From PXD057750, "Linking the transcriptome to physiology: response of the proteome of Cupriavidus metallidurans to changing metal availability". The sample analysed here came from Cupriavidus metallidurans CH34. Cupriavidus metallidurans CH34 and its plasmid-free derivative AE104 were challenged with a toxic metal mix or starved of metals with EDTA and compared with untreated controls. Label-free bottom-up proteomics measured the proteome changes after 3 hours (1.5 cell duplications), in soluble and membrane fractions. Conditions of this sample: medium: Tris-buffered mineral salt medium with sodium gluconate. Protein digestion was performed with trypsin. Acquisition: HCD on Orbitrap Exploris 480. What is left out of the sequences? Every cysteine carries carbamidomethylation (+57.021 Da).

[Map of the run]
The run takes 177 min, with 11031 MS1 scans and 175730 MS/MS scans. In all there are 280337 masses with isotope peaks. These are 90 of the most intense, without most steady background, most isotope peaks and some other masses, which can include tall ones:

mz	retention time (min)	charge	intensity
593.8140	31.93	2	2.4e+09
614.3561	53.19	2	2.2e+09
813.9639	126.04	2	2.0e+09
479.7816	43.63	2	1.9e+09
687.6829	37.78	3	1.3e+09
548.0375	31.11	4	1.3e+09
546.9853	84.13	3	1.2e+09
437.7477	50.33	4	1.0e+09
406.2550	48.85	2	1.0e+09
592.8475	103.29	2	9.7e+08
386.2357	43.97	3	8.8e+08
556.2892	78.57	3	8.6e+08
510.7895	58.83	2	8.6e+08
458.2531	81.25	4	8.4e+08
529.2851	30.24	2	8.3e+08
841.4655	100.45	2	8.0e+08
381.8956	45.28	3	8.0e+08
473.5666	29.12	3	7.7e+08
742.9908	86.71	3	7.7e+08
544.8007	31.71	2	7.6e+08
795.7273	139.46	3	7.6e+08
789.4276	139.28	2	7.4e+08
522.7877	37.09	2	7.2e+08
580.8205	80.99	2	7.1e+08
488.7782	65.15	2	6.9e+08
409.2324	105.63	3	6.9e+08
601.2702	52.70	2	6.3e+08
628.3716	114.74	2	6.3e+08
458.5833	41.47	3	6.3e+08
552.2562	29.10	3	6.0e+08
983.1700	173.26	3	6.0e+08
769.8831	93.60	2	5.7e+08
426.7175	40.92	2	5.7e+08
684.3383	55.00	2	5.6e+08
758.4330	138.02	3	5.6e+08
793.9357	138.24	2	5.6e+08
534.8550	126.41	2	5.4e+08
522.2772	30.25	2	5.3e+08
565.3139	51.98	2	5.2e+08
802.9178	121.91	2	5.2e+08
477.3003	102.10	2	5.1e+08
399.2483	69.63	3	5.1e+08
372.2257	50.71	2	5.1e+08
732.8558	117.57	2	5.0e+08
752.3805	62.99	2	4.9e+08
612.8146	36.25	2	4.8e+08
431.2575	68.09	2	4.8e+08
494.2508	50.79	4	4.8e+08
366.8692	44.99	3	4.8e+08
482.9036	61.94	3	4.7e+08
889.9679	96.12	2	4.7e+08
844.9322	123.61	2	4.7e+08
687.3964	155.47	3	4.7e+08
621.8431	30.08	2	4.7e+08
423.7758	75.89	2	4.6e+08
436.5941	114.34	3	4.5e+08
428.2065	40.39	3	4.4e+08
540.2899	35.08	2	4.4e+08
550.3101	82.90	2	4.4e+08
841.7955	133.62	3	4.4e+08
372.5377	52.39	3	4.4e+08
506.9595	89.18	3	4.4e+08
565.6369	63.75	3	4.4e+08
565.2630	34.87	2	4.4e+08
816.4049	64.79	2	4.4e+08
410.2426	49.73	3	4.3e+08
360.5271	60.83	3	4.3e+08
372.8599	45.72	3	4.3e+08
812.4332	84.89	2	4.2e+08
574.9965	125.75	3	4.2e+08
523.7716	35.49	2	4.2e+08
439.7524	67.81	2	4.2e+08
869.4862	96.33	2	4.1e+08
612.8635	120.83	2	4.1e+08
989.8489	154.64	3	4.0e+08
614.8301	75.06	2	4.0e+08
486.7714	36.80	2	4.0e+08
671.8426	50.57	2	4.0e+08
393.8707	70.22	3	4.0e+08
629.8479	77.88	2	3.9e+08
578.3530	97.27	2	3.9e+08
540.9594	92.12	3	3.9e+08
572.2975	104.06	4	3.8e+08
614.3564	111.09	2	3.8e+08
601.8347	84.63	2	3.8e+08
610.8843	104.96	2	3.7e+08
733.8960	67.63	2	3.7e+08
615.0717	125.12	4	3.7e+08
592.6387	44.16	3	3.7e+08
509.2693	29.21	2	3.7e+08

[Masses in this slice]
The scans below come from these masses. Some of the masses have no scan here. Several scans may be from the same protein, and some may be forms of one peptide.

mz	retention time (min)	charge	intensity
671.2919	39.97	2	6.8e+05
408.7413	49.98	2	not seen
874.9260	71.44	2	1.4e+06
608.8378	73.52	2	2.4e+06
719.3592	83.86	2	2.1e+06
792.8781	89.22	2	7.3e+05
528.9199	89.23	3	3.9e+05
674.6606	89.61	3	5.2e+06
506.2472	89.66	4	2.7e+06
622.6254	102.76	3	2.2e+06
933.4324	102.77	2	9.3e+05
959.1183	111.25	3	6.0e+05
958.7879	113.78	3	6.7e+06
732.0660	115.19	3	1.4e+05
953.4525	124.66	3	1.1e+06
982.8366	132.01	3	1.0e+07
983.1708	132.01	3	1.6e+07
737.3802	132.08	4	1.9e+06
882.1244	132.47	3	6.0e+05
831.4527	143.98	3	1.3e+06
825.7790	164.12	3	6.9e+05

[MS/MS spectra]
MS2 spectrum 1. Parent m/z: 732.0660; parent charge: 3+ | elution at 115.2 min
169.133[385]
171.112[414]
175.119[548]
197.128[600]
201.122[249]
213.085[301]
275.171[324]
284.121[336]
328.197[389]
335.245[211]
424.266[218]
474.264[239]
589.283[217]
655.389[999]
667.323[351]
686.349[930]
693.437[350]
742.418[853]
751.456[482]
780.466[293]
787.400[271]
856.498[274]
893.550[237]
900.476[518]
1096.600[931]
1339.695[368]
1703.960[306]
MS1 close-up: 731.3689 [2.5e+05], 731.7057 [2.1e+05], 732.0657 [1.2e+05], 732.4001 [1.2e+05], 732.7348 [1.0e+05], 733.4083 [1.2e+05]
Identified fragments: {"175.12": "y1", "655.39": "y7", "328.20": "y7(2+)", "742.42": "y8", "693.44": "b6", "780.47": "b7", "893.55": "b8", "1339.70": "b12"}
Proposed sequence: RPNLLVSLSDDELSPAGLAAR
Reliability: 0.90
Source protein: Transcriptional regulator, LysR family (Rmet_5279, Q1LCI8)

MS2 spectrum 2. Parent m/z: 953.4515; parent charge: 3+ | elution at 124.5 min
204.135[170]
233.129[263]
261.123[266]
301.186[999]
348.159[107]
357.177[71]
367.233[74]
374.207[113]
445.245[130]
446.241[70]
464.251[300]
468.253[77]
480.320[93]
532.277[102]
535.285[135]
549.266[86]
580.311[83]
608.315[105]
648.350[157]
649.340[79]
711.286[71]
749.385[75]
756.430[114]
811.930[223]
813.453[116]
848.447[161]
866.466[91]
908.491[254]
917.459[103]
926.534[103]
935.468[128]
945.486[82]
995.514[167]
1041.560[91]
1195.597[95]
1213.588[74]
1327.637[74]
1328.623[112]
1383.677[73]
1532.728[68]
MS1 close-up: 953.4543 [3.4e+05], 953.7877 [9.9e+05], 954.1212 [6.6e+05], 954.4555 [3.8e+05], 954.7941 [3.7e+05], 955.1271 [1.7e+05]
Identified fragments: {"204.14": "y2", "301.19": "y3", "464.25": "y4", "535.29": "y5", "908.49": "y8", "995.51": "y9", "1213.59": "y11", "1328.62": "y12", "1532.73": "y14", "549.27": "b5", "749.39": "b7", "848.45": "b8", "935.47": "b9", "468.25": "b9(2+)", "1195.60": "b11", "1383.68": "b13", "446.24": "y8-NH3(2+)", "917.46": "b9-H2O", "233.13": "int PY-CO", "261.12": "int PY", "357.18": "int ADAV", "374.21": "int PYL", "445.25": "int PYLA"}
Proposed sequence: YKADAVTVSPYMGFDSMSPYLAYPGK
Reliability: 0.99
Source protein: Orotidine 5'-phosphate decarboxylase (pyrF, Q1LIV4)

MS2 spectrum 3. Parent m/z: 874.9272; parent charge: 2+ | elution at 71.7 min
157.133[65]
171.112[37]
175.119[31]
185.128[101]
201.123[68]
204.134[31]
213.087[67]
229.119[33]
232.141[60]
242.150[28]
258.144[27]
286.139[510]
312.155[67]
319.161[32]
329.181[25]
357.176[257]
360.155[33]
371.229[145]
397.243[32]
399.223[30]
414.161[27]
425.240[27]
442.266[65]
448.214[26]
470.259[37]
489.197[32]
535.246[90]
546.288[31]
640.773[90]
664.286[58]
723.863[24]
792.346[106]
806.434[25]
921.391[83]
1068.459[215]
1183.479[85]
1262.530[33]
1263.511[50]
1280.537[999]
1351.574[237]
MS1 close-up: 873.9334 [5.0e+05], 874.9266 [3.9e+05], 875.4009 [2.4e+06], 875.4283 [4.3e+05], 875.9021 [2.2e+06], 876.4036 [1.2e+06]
Identified fragments: {"204.13": "y2", "319.16": "y3", "546.29": "y5", "806.43": "y7", "723.86": "y14(2+)"}
Proposed sequence: TSNPGGSDVQFLQVDGK
Reliability: 0.70
Source protein: Orotidine 5'-phosphate decarboxylase (pyrF, Q1LIV4), if the peptide is right

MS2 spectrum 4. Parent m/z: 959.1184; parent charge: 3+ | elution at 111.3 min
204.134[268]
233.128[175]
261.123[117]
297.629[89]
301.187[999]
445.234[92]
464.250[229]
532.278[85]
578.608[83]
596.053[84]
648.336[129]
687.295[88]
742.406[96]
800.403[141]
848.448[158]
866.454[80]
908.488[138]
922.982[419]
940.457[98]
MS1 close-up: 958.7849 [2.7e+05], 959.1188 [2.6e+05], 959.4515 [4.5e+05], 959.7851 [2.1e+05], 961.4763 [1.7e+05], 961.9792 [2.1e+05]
Identified fragments: {"204.13": "y2", "301.19": "y3", "464.25": "y4", "908.49": "y8", "648.34": "b6", "848.45": "b8", "233.13": "int PY-CO", "261.12": "int PY"}
Proposed sequence: YKADAVTVSPYMGFDSM[Oxidation]SPYLAYPGK picked at isotope +1
Reliability: 0.35
Not ruled out: YKADAVTVSPYM[Oxidation]GFDSMSPYLAYPGK picked at isotope +1, 0.25
Positional isomers that this scan does not fully resolve.
Source protein: Orotidine 5'-phosphate decarboxylase (pyrF, Q1LIV4), if the peptide is right

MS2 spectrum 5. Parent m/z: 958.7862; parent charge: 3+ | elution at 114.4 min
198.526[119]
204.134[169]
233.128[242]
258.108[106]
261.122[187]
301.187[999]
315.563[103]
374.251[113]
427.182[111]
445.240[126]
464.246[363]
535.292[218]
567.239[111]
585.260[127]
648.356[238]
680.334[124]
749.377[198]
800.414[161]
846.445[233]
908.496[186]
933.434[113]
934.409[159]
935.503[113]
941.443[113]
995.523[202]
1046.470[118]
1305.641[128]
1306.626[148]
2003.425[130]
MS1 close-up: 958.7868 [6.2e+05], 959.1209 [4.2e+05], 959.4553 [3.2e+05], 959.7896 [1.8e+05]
Identified fragments: {"204.13": "y2", "301.19": "y3", "464.25": "y4", "535.29": "y5", "908.50": "y8", "995.52": "y9", "749.38": "b7", "233.13": "int PY-CO", "258.11": "int ADA", "261.12": "int PY"}
Proposed sequence: YKADAVTVSPYMGFDSM[Oxidation]SPYLAYPGK
Reliability: 0.45
Not ruled out: YKADAVTVSPYM[Oxidation]GFDSMSPYLAYPGK, 0.45
Positional isomers that this scan does not fully resolve.
Source protein: Orotidine 5'-phosphate decarboxylase (pyrF, Q1LIV4)

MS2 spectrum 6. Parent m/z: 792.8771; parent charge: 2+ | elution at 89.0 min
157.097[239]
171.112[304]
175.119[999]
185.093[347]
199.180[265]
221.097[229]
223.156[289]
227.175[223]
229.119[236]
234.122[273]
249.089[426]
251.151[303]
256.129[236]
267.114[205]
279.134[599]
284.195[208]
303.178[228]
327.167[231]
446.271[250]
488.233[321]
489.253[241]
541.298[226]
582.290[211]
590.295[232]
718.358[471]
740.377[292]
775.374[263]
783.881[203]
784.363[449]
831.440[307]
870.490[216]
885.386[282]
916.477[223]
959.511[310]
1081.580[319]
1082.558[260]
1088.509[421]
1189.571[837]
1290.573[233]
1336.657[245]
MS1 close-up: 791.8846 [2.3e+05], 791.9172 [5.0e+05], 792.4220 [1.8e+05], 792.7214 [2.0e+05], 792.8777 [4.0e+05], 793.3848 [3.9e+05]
Identified fragments: {"175.12": "y1", "303.18": "y2", "489.25": "y3", "718.36": "y6", "831.44": "y7", "959.51": "y8", "1189.57": "y10", "1336.66": "y11", "249.09": "b2", "185.09": "b2-CH4SO", "221.10": "a2", "783.88": "precursor-H2O(2+)", "784.36": "precursor-NH3(2+)"}
Proposed sequence: M[Oxidation]TFTEQLSAAWQR
Reliability: 0.99
Source protein: Orotidine 5'-phosphate decarboxylase (pyrF, Q1LIV4)

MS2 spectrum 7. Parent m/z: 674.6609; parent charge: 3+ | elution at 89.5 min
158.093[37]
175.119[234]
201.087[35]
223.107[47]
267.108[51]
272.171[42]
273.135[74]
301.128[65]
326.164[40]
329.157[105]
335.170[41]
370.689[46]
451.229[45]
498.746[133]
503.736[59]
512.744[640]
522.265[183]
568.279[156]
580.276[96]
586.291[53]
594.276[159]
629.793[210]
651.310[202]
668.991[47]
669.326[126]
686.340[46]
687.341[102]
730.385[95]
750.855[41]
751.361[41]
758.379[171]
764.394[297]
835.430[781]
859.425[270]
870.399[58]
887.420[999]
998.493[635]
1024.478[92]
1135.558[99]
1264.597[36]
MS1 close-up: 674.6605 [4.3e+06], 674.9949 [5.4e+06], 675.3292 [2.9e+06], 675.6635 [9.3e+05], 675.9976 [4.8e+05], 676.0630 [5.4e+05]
Identified fragments: {"175.12": "y1", "451.23": "y3", "522.27": "y4", "651.31": "y5", "764.39": "y6", "835.43": "y7", "998.49": "y8", "1135.56": "y9", "568.28": "y9(2+)", "1264.60": "y10", "329.16": "b3", "586.29": "b6", "687.34": "b7", "758.38": "b8", "887.42": "b9", "1024.48": "b10", "512.74": "b10(2+)", "594.28": "b11(2+)", "629.79": "b12(2+)", "686.34": "b13(2+)", "750.86": "b14(2+)", "158.09": "y1-NH3", "669.33": "b7-H2O", "335.17": "b7-H2O(2+)", "370.69": "b8-H2O(2+)", "870.40": "b9-NH3", "503.74": "b10-H2O(2+)", "730.39": "a8", "859.43": "a9", "668.99": "precursor-NH3(3+)", "201.09": "int AE", "267.11": "int EH", "273.14": "int HY-CO", "301.13": "int HY", "751.36": "b14(2+) iso1"}
Proposed sequence: RGDIGSTAEHYAIEAFER
Reliability: 0.99
Source protein: Orotidine 5'-phosphate decarboxylase (pyrF, Q1LIV4)

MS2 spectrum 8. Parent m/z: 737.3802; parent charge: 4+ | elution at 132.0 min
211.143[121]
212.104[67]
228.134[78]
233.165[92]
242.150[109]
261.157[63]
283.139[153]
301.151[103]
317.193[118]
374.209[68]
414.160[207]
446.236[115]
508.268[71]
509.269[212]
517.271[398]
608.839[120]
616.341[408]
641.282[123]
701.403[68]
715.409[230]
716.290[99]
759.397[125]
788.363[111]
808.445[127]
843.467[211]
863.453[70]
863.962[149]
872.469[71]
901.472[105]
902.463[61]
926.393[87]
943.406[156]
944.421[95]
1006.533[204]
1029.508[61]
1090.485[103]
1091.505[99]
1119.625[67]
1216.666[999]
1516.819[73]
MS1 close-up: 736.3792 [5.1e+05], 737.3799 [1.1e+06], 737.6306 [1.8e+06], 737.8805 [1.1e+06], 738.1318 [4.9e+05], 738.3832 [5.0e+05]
Identified fragments: {"317.19": "y3", "446.24": "y4", "517.27": "y5", "616.34": "y6", "715.41": "y7", "843.47": "y8", "1006.53": "y9", "1119.63": "y10", "1216.67": "y11", "608.84": "y11(2+)", "701.40": "y13(2+)", "1516.82": "y14", "808.45": "y15(2+)", "872.47": "y16(2+)", "716.29": "b8", "943.41": "b10", "1090.49": "b11", "863.96": "y16-NH3(2+)", "926.39": "b10-NH3", "211.14": "int PL", "212.10": "int NP", "228.13": "int VQ", "233.17": "int FL-CO", "242.15": "int LQ", "261.16": "int FL", "301.15": "int DGK", "374.21": "int PLY", "414.16": "int PGGSD"}
Proposed sequence: TSNPGGSDVQFLQVDGKPLYQVVAEAAR
Reliability: 0.99
Source protein: Orotidine 5'-phosphate decarboxylase (pyrF, Q1LIV4)

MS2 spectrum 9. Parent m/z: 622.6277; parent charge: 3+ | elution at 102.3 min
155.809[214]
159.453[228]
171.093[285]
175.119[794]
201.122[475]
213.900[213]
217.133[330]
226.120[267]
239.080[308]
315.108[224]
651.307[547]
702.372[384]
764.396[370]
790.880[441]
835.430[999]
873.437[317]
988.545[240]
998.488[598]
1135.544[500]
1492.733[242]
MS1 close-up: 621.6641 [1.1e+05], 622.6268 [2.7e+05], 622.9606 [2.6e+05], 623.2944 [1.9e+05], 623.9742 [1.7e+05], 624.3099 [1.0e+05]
Relative to scan 7, the neutral mass is about 156.10 Da lighter. Shared peaks include that scan's y1, y5, y6, y7, y8 and y9.
Identified fragments: {"175.12": "y1", "226.12": "y3(2+)", "651.31": "y5", "764.40": "y6", "835.43": "y7", "998.49": "y8", "1135.54": "y9", "790.88": "y14(2+)"}
Proposed sequence: GDIGSTAEHYAIEAFER
Reliability: 0.99
Source protein: Orotidine 5'-phosphate decarboxylase (pyrF, Q1LIV4)

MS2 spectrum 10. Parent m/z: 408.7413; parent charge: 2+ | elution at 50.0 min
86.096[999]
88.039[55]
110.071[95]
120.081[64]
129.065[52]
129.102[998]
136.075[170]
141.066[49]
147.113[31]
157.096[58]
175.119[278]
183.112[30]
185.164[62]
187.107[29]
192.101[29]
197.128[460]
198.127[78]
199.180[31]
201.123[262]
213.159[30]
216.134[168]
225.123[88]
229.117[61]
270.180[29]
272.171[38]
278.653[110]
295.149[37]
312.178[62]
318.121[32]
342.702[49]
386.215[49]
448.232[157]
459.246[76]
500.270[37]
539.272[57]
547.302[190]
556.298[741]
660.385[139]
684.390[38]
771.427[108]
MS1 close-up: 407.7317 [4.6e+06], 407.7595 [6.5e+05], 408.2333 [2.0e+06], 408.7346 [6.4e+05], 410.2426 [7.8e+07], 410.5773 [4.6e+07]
Identified fragments: {"175.12": "y1", "448.23": "y3", "547.30": "y4", "660.39": "y5", "157.10": "b2", "270.18": "b3", "318.12": "y2-NH3", "129.10": "a2", "185.16": "int VI-CO", "213.16": "int VI", "86.10": "L/I immonium"}
Proposed sequence: GVIVLCR
Reliability: 0.90
Source protein: Orotidine 5'-phosphate decarboxylase (pyrF, Q1LIV4)

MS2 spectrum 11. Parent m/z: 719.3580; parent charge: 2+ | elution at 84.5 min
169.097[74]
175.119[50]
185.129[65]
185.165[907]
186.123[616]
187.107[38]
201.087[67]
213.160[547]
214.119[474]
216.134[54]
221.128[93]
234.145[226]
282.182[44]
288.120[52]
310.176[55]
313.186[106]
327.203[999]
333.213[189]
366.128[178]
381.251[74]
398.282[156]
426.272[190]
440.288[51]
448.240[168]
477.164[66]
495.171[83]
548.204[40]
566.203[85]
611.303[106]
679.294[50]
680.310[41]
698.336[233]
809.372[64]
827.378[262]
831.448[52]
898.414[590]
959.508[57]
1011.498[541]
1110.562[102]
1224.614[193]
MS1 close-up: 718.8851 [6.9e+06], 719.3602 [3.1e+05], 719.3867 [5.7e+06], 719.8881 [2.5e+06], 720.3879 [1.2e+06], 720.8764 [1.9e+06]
Relative to scan 6, this peptide measures about 147.04 Da lighter. Shared peaks include scan 6's y1, y7 and y8.
Identified fragments: {"175.12": "y1", "831.45": "y7", "959.51": "y8", "221.13": "a2"}
Proposed sequence: TFTEQLSAAWQR
Reliability: 0.90
Source protein: Orotidine 5'-phosphate decarboxylase (pyrF, Q1LIV4)
Probable co-eluting peptide: LVNVLAESYDVSK/2 at m/z 718.88, with b2 213.16, y2 234.15, b3 327.20, y3 333.21, b4 426.27, y4 448.24, y5 611.30, y6 698.34, y7 827.38, y8 898.41, y9 1011.50, y10 1110.56, y11 1224.61

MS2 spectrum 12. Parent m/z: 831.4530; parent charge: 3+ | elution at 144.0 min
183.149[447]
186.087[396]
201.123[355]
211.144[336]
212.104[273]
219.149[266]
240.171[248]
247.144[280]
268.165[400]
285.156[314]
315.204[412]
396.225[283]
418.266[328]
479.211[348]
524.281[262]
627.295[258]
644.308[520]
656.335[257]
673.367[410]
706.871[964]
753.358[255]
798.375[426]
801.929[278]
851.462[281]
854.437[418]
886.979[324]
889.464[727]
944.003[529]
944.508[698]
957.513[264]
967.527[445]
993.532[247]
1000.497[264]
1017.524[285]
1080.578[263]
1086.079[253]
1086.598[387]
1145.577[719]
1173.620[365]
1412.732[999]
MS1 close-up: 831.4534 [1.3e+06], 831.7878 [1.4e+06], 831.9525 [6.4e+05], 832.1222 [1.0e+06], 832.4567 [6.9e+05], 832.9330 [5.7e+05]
Identified fragments: {"418.27": "y4", "889.46": "y9", "1017.52": "y10", "1145.58": "y12", "1412.73": "y15", "706.87": "y15(2+)", "644.31": "b6", "854.44": "b8", "967.53": "b9", "201.12": "y4-NH3(2+)", "1000.50": "y10-NH3", "1173.62": "y24-H2O(2+)", "183.15": "int PL-CO", "186.09": "int QG", "211.14": "int PL", "268.17": "int IPG", "396.23": "int PGIGA", "524.28": "int PGIGAQ"}
Proposed sequence: QIVGDMPLLIPGIGAQGGDIEATVK
Reliability: 0.90
Source protein: Orotidine 5'-phosphate decarboxylase (pyrF, Q1LIV4)

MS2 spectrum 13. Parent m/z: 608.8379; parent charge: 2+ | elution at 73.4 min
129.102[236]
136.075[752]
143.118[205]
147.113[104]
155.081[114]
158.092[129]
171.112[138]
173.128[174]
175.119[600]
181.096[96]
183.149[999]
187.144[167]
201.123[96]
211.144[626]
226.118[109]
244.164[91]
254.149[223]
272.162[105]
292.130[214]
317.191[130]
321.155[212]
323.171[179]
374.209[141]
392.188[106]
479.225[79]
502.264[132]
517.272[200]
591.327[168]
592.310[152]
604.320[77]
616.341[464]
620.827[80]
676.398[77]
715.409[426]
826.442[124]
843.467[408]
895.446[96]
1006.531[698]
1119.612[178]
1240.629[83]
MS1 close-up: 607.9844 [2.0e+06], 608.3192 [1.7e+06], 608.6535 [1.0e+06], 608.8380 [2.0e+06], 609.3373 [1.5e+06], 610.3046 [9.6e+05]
Compared with scan 8, this peptide measures about 1729.83 Da lighter. The peaks in common include that scan's y3, y5, y6, y7, y8, y9 and y10.
Identified fragments: {"175.12": "y1", "317.19": "y3", "517.27": "y5", "616.34": "y6", "715.41": "y7", "843.47": "y8", "1006.53": "y9", "1119.61": "y10", "211.14": "b2", "374.21": "b3", "502.26": "b4", "158.09": "y1-NH3", "826.44": "y8-NH3", "183.15": "a2", "143.12": "int VA-CO", "171.11": "int VA", "292.13": "int YQ", "136.08": "Y immonium"}
Proposed sequence: PLYQVVAEAAR
Reliability: 0.99
Source protein: Orotidine 5'-phosphate decarboxylase (pyrF, Q1LIV4)

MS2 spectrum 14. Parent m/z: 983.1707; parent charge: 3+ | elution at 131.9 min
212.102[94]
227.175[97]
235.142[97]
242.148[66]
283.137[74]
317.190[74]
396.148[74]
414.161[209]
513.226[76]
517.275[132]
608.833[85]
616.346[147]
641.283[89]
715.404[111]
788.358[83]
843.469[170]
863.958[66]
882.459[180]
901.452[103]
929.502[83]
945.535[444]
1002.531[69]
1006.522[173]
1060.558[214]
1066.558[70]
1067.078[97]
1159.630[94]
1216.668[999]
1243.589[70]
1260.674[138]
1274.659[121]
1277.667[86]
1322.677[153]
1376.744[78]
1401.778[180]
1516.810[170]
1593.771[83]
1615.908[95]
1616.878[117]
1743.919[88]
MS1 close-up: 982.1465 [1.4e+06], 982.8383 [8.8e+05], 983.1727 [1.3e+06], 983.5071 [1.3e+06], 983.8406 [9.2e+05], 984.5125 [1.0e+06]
Identified fragments: {"317.19": "y3", "517.28": "y5", "616.35": "y6", "715.40": "y7", "843.47": "y8", "1006.52": "y9", "1216.67": "y11", "608.83": "y11(2+)", "1401.78": "y13", "1516.81": "y14", "1615.91": "y15", "1743.92": "y16", "1002.53": "y18(2+)", "1066.56": "y19(2+)", "1322.68": "y25(2+)", "863.96": "y16-NH3(2+)", "212.10": "int NP", "242.15": "int LQ", "414.16": "int PGGSD", "513.23": "int PGGSDV"}
Proposed sequence: TSNPGGSDVQFLQVDGKPLYQVVAEAAR picked at isotope +1
Reliability: 0.98
Source protein: Orotidine 5'-phosphate decarboxylase (pyrF, Q1LIV4)

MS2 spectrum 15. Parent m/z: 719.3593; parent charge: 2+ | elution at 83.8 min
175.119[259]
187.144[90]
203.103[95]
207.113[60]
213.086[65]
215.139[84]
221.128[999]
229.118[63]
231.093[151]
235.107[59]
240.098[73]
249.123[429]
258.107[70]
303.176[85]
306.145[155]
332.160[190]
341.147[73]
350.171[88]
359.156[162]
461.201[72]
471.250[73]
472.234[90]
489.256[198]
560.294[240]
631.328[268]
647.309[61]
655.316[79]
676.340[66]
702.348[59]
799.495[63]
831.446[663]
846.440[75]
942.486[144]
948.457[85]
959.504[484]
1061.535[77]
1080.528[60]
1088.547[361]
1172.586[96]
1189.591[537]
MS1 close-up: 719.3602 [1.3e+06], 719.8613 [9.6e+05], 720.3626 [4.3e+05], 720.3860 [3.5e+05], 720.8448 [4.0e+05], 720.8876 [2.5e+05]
Same precursor as scan 11. The peaks in common include scan 11's y1, y7 and y8.
Identified fragments: {"175.12": "y1", "303.18": "y2", "489.26": "y3", "560.29": "y4", "631.33": "y5", "831.45": "y7", "959.50": "y8", "1088.55": "y9", "1189.59": "y10", "249.12": "b2", "350.17": "b3", "472.23": "y3-NH3", "942.49": "y8-NH3", "471.25": "y8-H2O(2+)", "332.16": "b3-H2O", "461.20": "b4-H2O", "702.35": "b6-H2O", "221.13": "a2", "240.10": "int EQ-H2O", "258.11": "int EQ", "341.15": "int TEQ-H2O", "359.16": "int TEQ"}
Proposed sequence: TFTEQLSAAWQR
Reliability: 0.99
Source protein: Orotidine 5'-phosphate decarboxylase (pyrF, Q1LIV4)

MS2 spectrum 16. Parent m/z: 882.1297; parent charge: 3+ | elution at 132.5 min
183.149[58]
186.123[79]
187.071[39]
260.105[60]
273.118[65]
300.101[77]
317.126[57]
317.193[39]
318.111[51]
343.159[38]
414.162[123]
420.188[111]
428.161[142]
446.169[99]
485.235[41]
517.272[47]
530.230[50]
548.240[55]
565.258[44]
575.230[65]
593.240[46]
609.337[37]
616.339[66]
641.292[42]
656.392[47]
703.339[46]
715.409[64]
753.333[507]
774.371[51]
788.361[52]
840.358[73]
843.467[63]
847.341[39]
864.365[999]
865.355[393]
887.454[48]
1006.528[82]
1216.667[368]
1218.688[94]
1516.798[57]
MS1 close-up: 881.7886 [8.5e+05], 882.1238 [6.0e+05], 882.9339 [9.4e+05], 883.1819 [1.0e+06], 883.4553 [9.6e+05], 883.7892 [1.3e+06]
Compared with scan 8, the neutral mass is about 302.12 Da lighter. Shared peaks include that scan's y3, y5, y6, y7, y8, y9, y11 and y14. Shifted by that mass: that scan's b8 to 414.16 (b5 here), b10 to 641.29 (b7 here), b11 to 788.36 (b8 here).
Identified fragments: {"317.19": "y3", "517.27": "y5", "616.34": "y6", "715.41": "y7", "843.47": "y8", "1006.53": "y9", "1216.67": "y11", "1516.80": "y14", "414.16": "b5", "641.29": "b7", "788.36": "b8", "343.16": "int DVQ"}
Proposed sequence: PGGSDVQFLQVDGKPLYQVVAEAAR
Reliability: 0.90
Source protein: Orotidine 5'-phosphate decarboxylase (pyrF, Q1LIV4)

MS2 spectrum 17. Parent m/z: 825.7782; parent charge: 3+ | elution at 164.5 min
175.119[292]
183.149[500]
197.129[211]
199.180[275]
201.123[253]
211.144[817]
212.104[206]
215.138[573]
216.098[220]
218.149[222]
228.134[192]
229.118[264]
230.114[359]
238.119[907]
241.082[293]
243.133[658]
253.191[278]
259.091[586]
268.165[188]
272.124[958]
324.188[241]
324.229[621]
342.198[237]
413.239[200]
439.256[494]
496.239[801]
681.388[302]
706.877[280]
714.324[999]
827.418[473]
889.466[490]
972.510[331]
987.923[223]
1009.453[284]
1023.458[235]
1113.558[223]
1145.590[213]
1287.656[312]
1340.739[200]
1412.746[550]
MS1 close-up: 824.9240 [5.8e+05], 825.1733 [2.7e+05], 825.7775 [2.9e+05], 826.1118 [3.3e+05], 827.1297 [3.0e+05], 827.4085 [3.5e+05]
Relative to scan 12, the neutral mass is about 17.02 Da lighter. Recurring here: that scan's y9, y12, y15 and y15(2+).
Identified fragments: {"889.47": "y9", "1145.59": "y12", "1412.75": "y15", "706.88": "y15(2+)", "324.19": "b3", "496.24": "b5", "201.12": "y4-NH3(2+)", "197.13": "a2"}
Proposed sequence: [Gln->pyro-Glu]-QIVGDMPLLIPGIGAQGGDIEATVK
Reliability: 0.60
Source protein: Orotidine 5'-phosphate decarboxylase (pyrF, Q1LIV4), if the peptide is right

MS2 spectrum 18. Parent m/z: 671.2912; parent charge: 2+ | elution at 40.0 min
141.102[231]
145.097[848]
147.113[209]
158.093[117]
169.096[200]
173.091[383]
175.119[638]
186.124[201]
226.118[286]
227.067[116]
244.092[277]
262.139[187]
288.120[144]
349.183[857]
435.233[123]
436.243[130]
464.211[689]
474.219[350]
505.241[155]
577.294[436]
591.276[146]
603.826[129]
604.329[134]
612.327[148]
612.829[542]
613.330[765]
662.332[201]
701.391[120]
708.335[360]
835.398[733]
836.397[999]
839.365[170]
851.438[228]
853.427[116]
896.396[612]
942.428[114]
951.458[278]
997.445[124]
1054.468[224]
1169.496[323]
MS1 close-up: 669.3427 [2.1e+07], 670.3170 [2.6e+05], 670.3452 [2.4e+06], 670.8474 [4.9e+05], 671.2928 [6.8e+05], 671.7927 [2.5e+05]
Identified fragments: {"175.12": "y1", "349.18": "y3", "464.21": "y4", "577.29": "y5", "708.34": "y6", "896.40": "y8", "997.45": "y9", "1054.47": "y10", "1169.50": "y11", "173.09": "b2", "288.12": "b3", "158.09": "y1-NH3", "145.10": "a2", "244.09": "int ADG"}
Proposed sequence: TADGTGMMIN[Deamidated]SSR
Reliability: 0.99
Source protein: Orotidine 5'-phosphate decarboxylase (pyrF, Q1LIV4)

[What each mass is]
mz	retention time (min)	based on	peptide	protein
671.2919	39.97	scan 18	TADGTGMMIN[Deamidated]SSR	pyrF
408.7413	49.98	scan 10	GVIVLCR	pyrF
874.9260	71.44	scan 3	TSNPGGSDVQFLQVDGK (uncertain)	pyrF, if the peptide is right
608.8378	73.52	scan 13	PLYQVVAEAAR	pyrF
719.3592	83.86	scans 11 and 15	TFTEQLSAAWQR	pyrF
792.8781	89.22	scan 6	M[Oxidation]TFTEQLSAAWQR	pyrF
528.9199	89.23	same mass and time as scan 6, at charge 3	M[Oxidation]TFTEQLSAAWQR	pyrF
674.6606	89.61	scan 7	RGDIGSTAEHYAIEAFER	pyrF
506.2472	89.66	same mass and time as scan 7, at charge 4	RGDIGSTAEHYAIEAFER	pyrF
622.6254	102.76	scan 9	GDIGSTAEHYAIEAFER	pyrF
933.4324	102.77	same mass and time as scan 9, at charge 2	GDIGSTAEHYAIEAFER	pyrF
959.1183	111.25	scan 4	YKADAVTVSPYMGFDSM[Oxidation]SPYLAYPGK picked at isotope +1 (only a guess)	pyrF, if the peptide is right
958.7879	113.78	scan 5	YKADAVTVSPYMGFDSM[Oxidation]SPYLAYPGK (site uncertain)	pyrF
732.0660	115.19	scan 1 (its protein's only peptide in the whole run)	RPNLLVSLSDDELSPAGLAAR	Transcriptional regulator, LysR family (Q1LCI8) (rests on one peptide)
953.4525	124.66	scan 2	YKADAVTVSPYMGFDSMSPYLAYPGK	pyrF
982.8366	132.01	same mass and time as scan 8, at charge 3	TSNPGGSDVQFLQVDGKPLYQVVAEAAR	pyrF
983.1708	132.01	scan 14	TSNPGGSDVQFLQVDGKPLYQVVAEAAR picked at isotope +1	pyrF
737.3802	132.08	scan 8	TSNPGGSDVQFLQVDGKPLYQVVAEAAR	pyrF
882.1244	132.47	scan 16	PGGSDVQFLQVDGKPLYQVVAEAAR	pyrF
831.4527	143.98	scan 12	QIVGDMPLLIPGIGAQGGDIEATVK	pyrF
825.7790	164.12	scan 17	[Gln->pyro-Glu]-QIVGDMPLLIPGIGAQGGDIEATVK (uncertain)	pyrF, if the peptide is right

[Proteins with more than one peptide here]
- Scans 2, 5, 6, 7, 8, 9, 10, 11, 12, 13, 14, 15, 16 and 18: 11 peptides of Orotidine 5'-phosphate decarboxylase (pyrF, Q1LIV4). These scans cover residues 1-13, 96-174, 200-224 and 228-240 of its 272 residues. Scans 3, 4 and 17 may belong here too.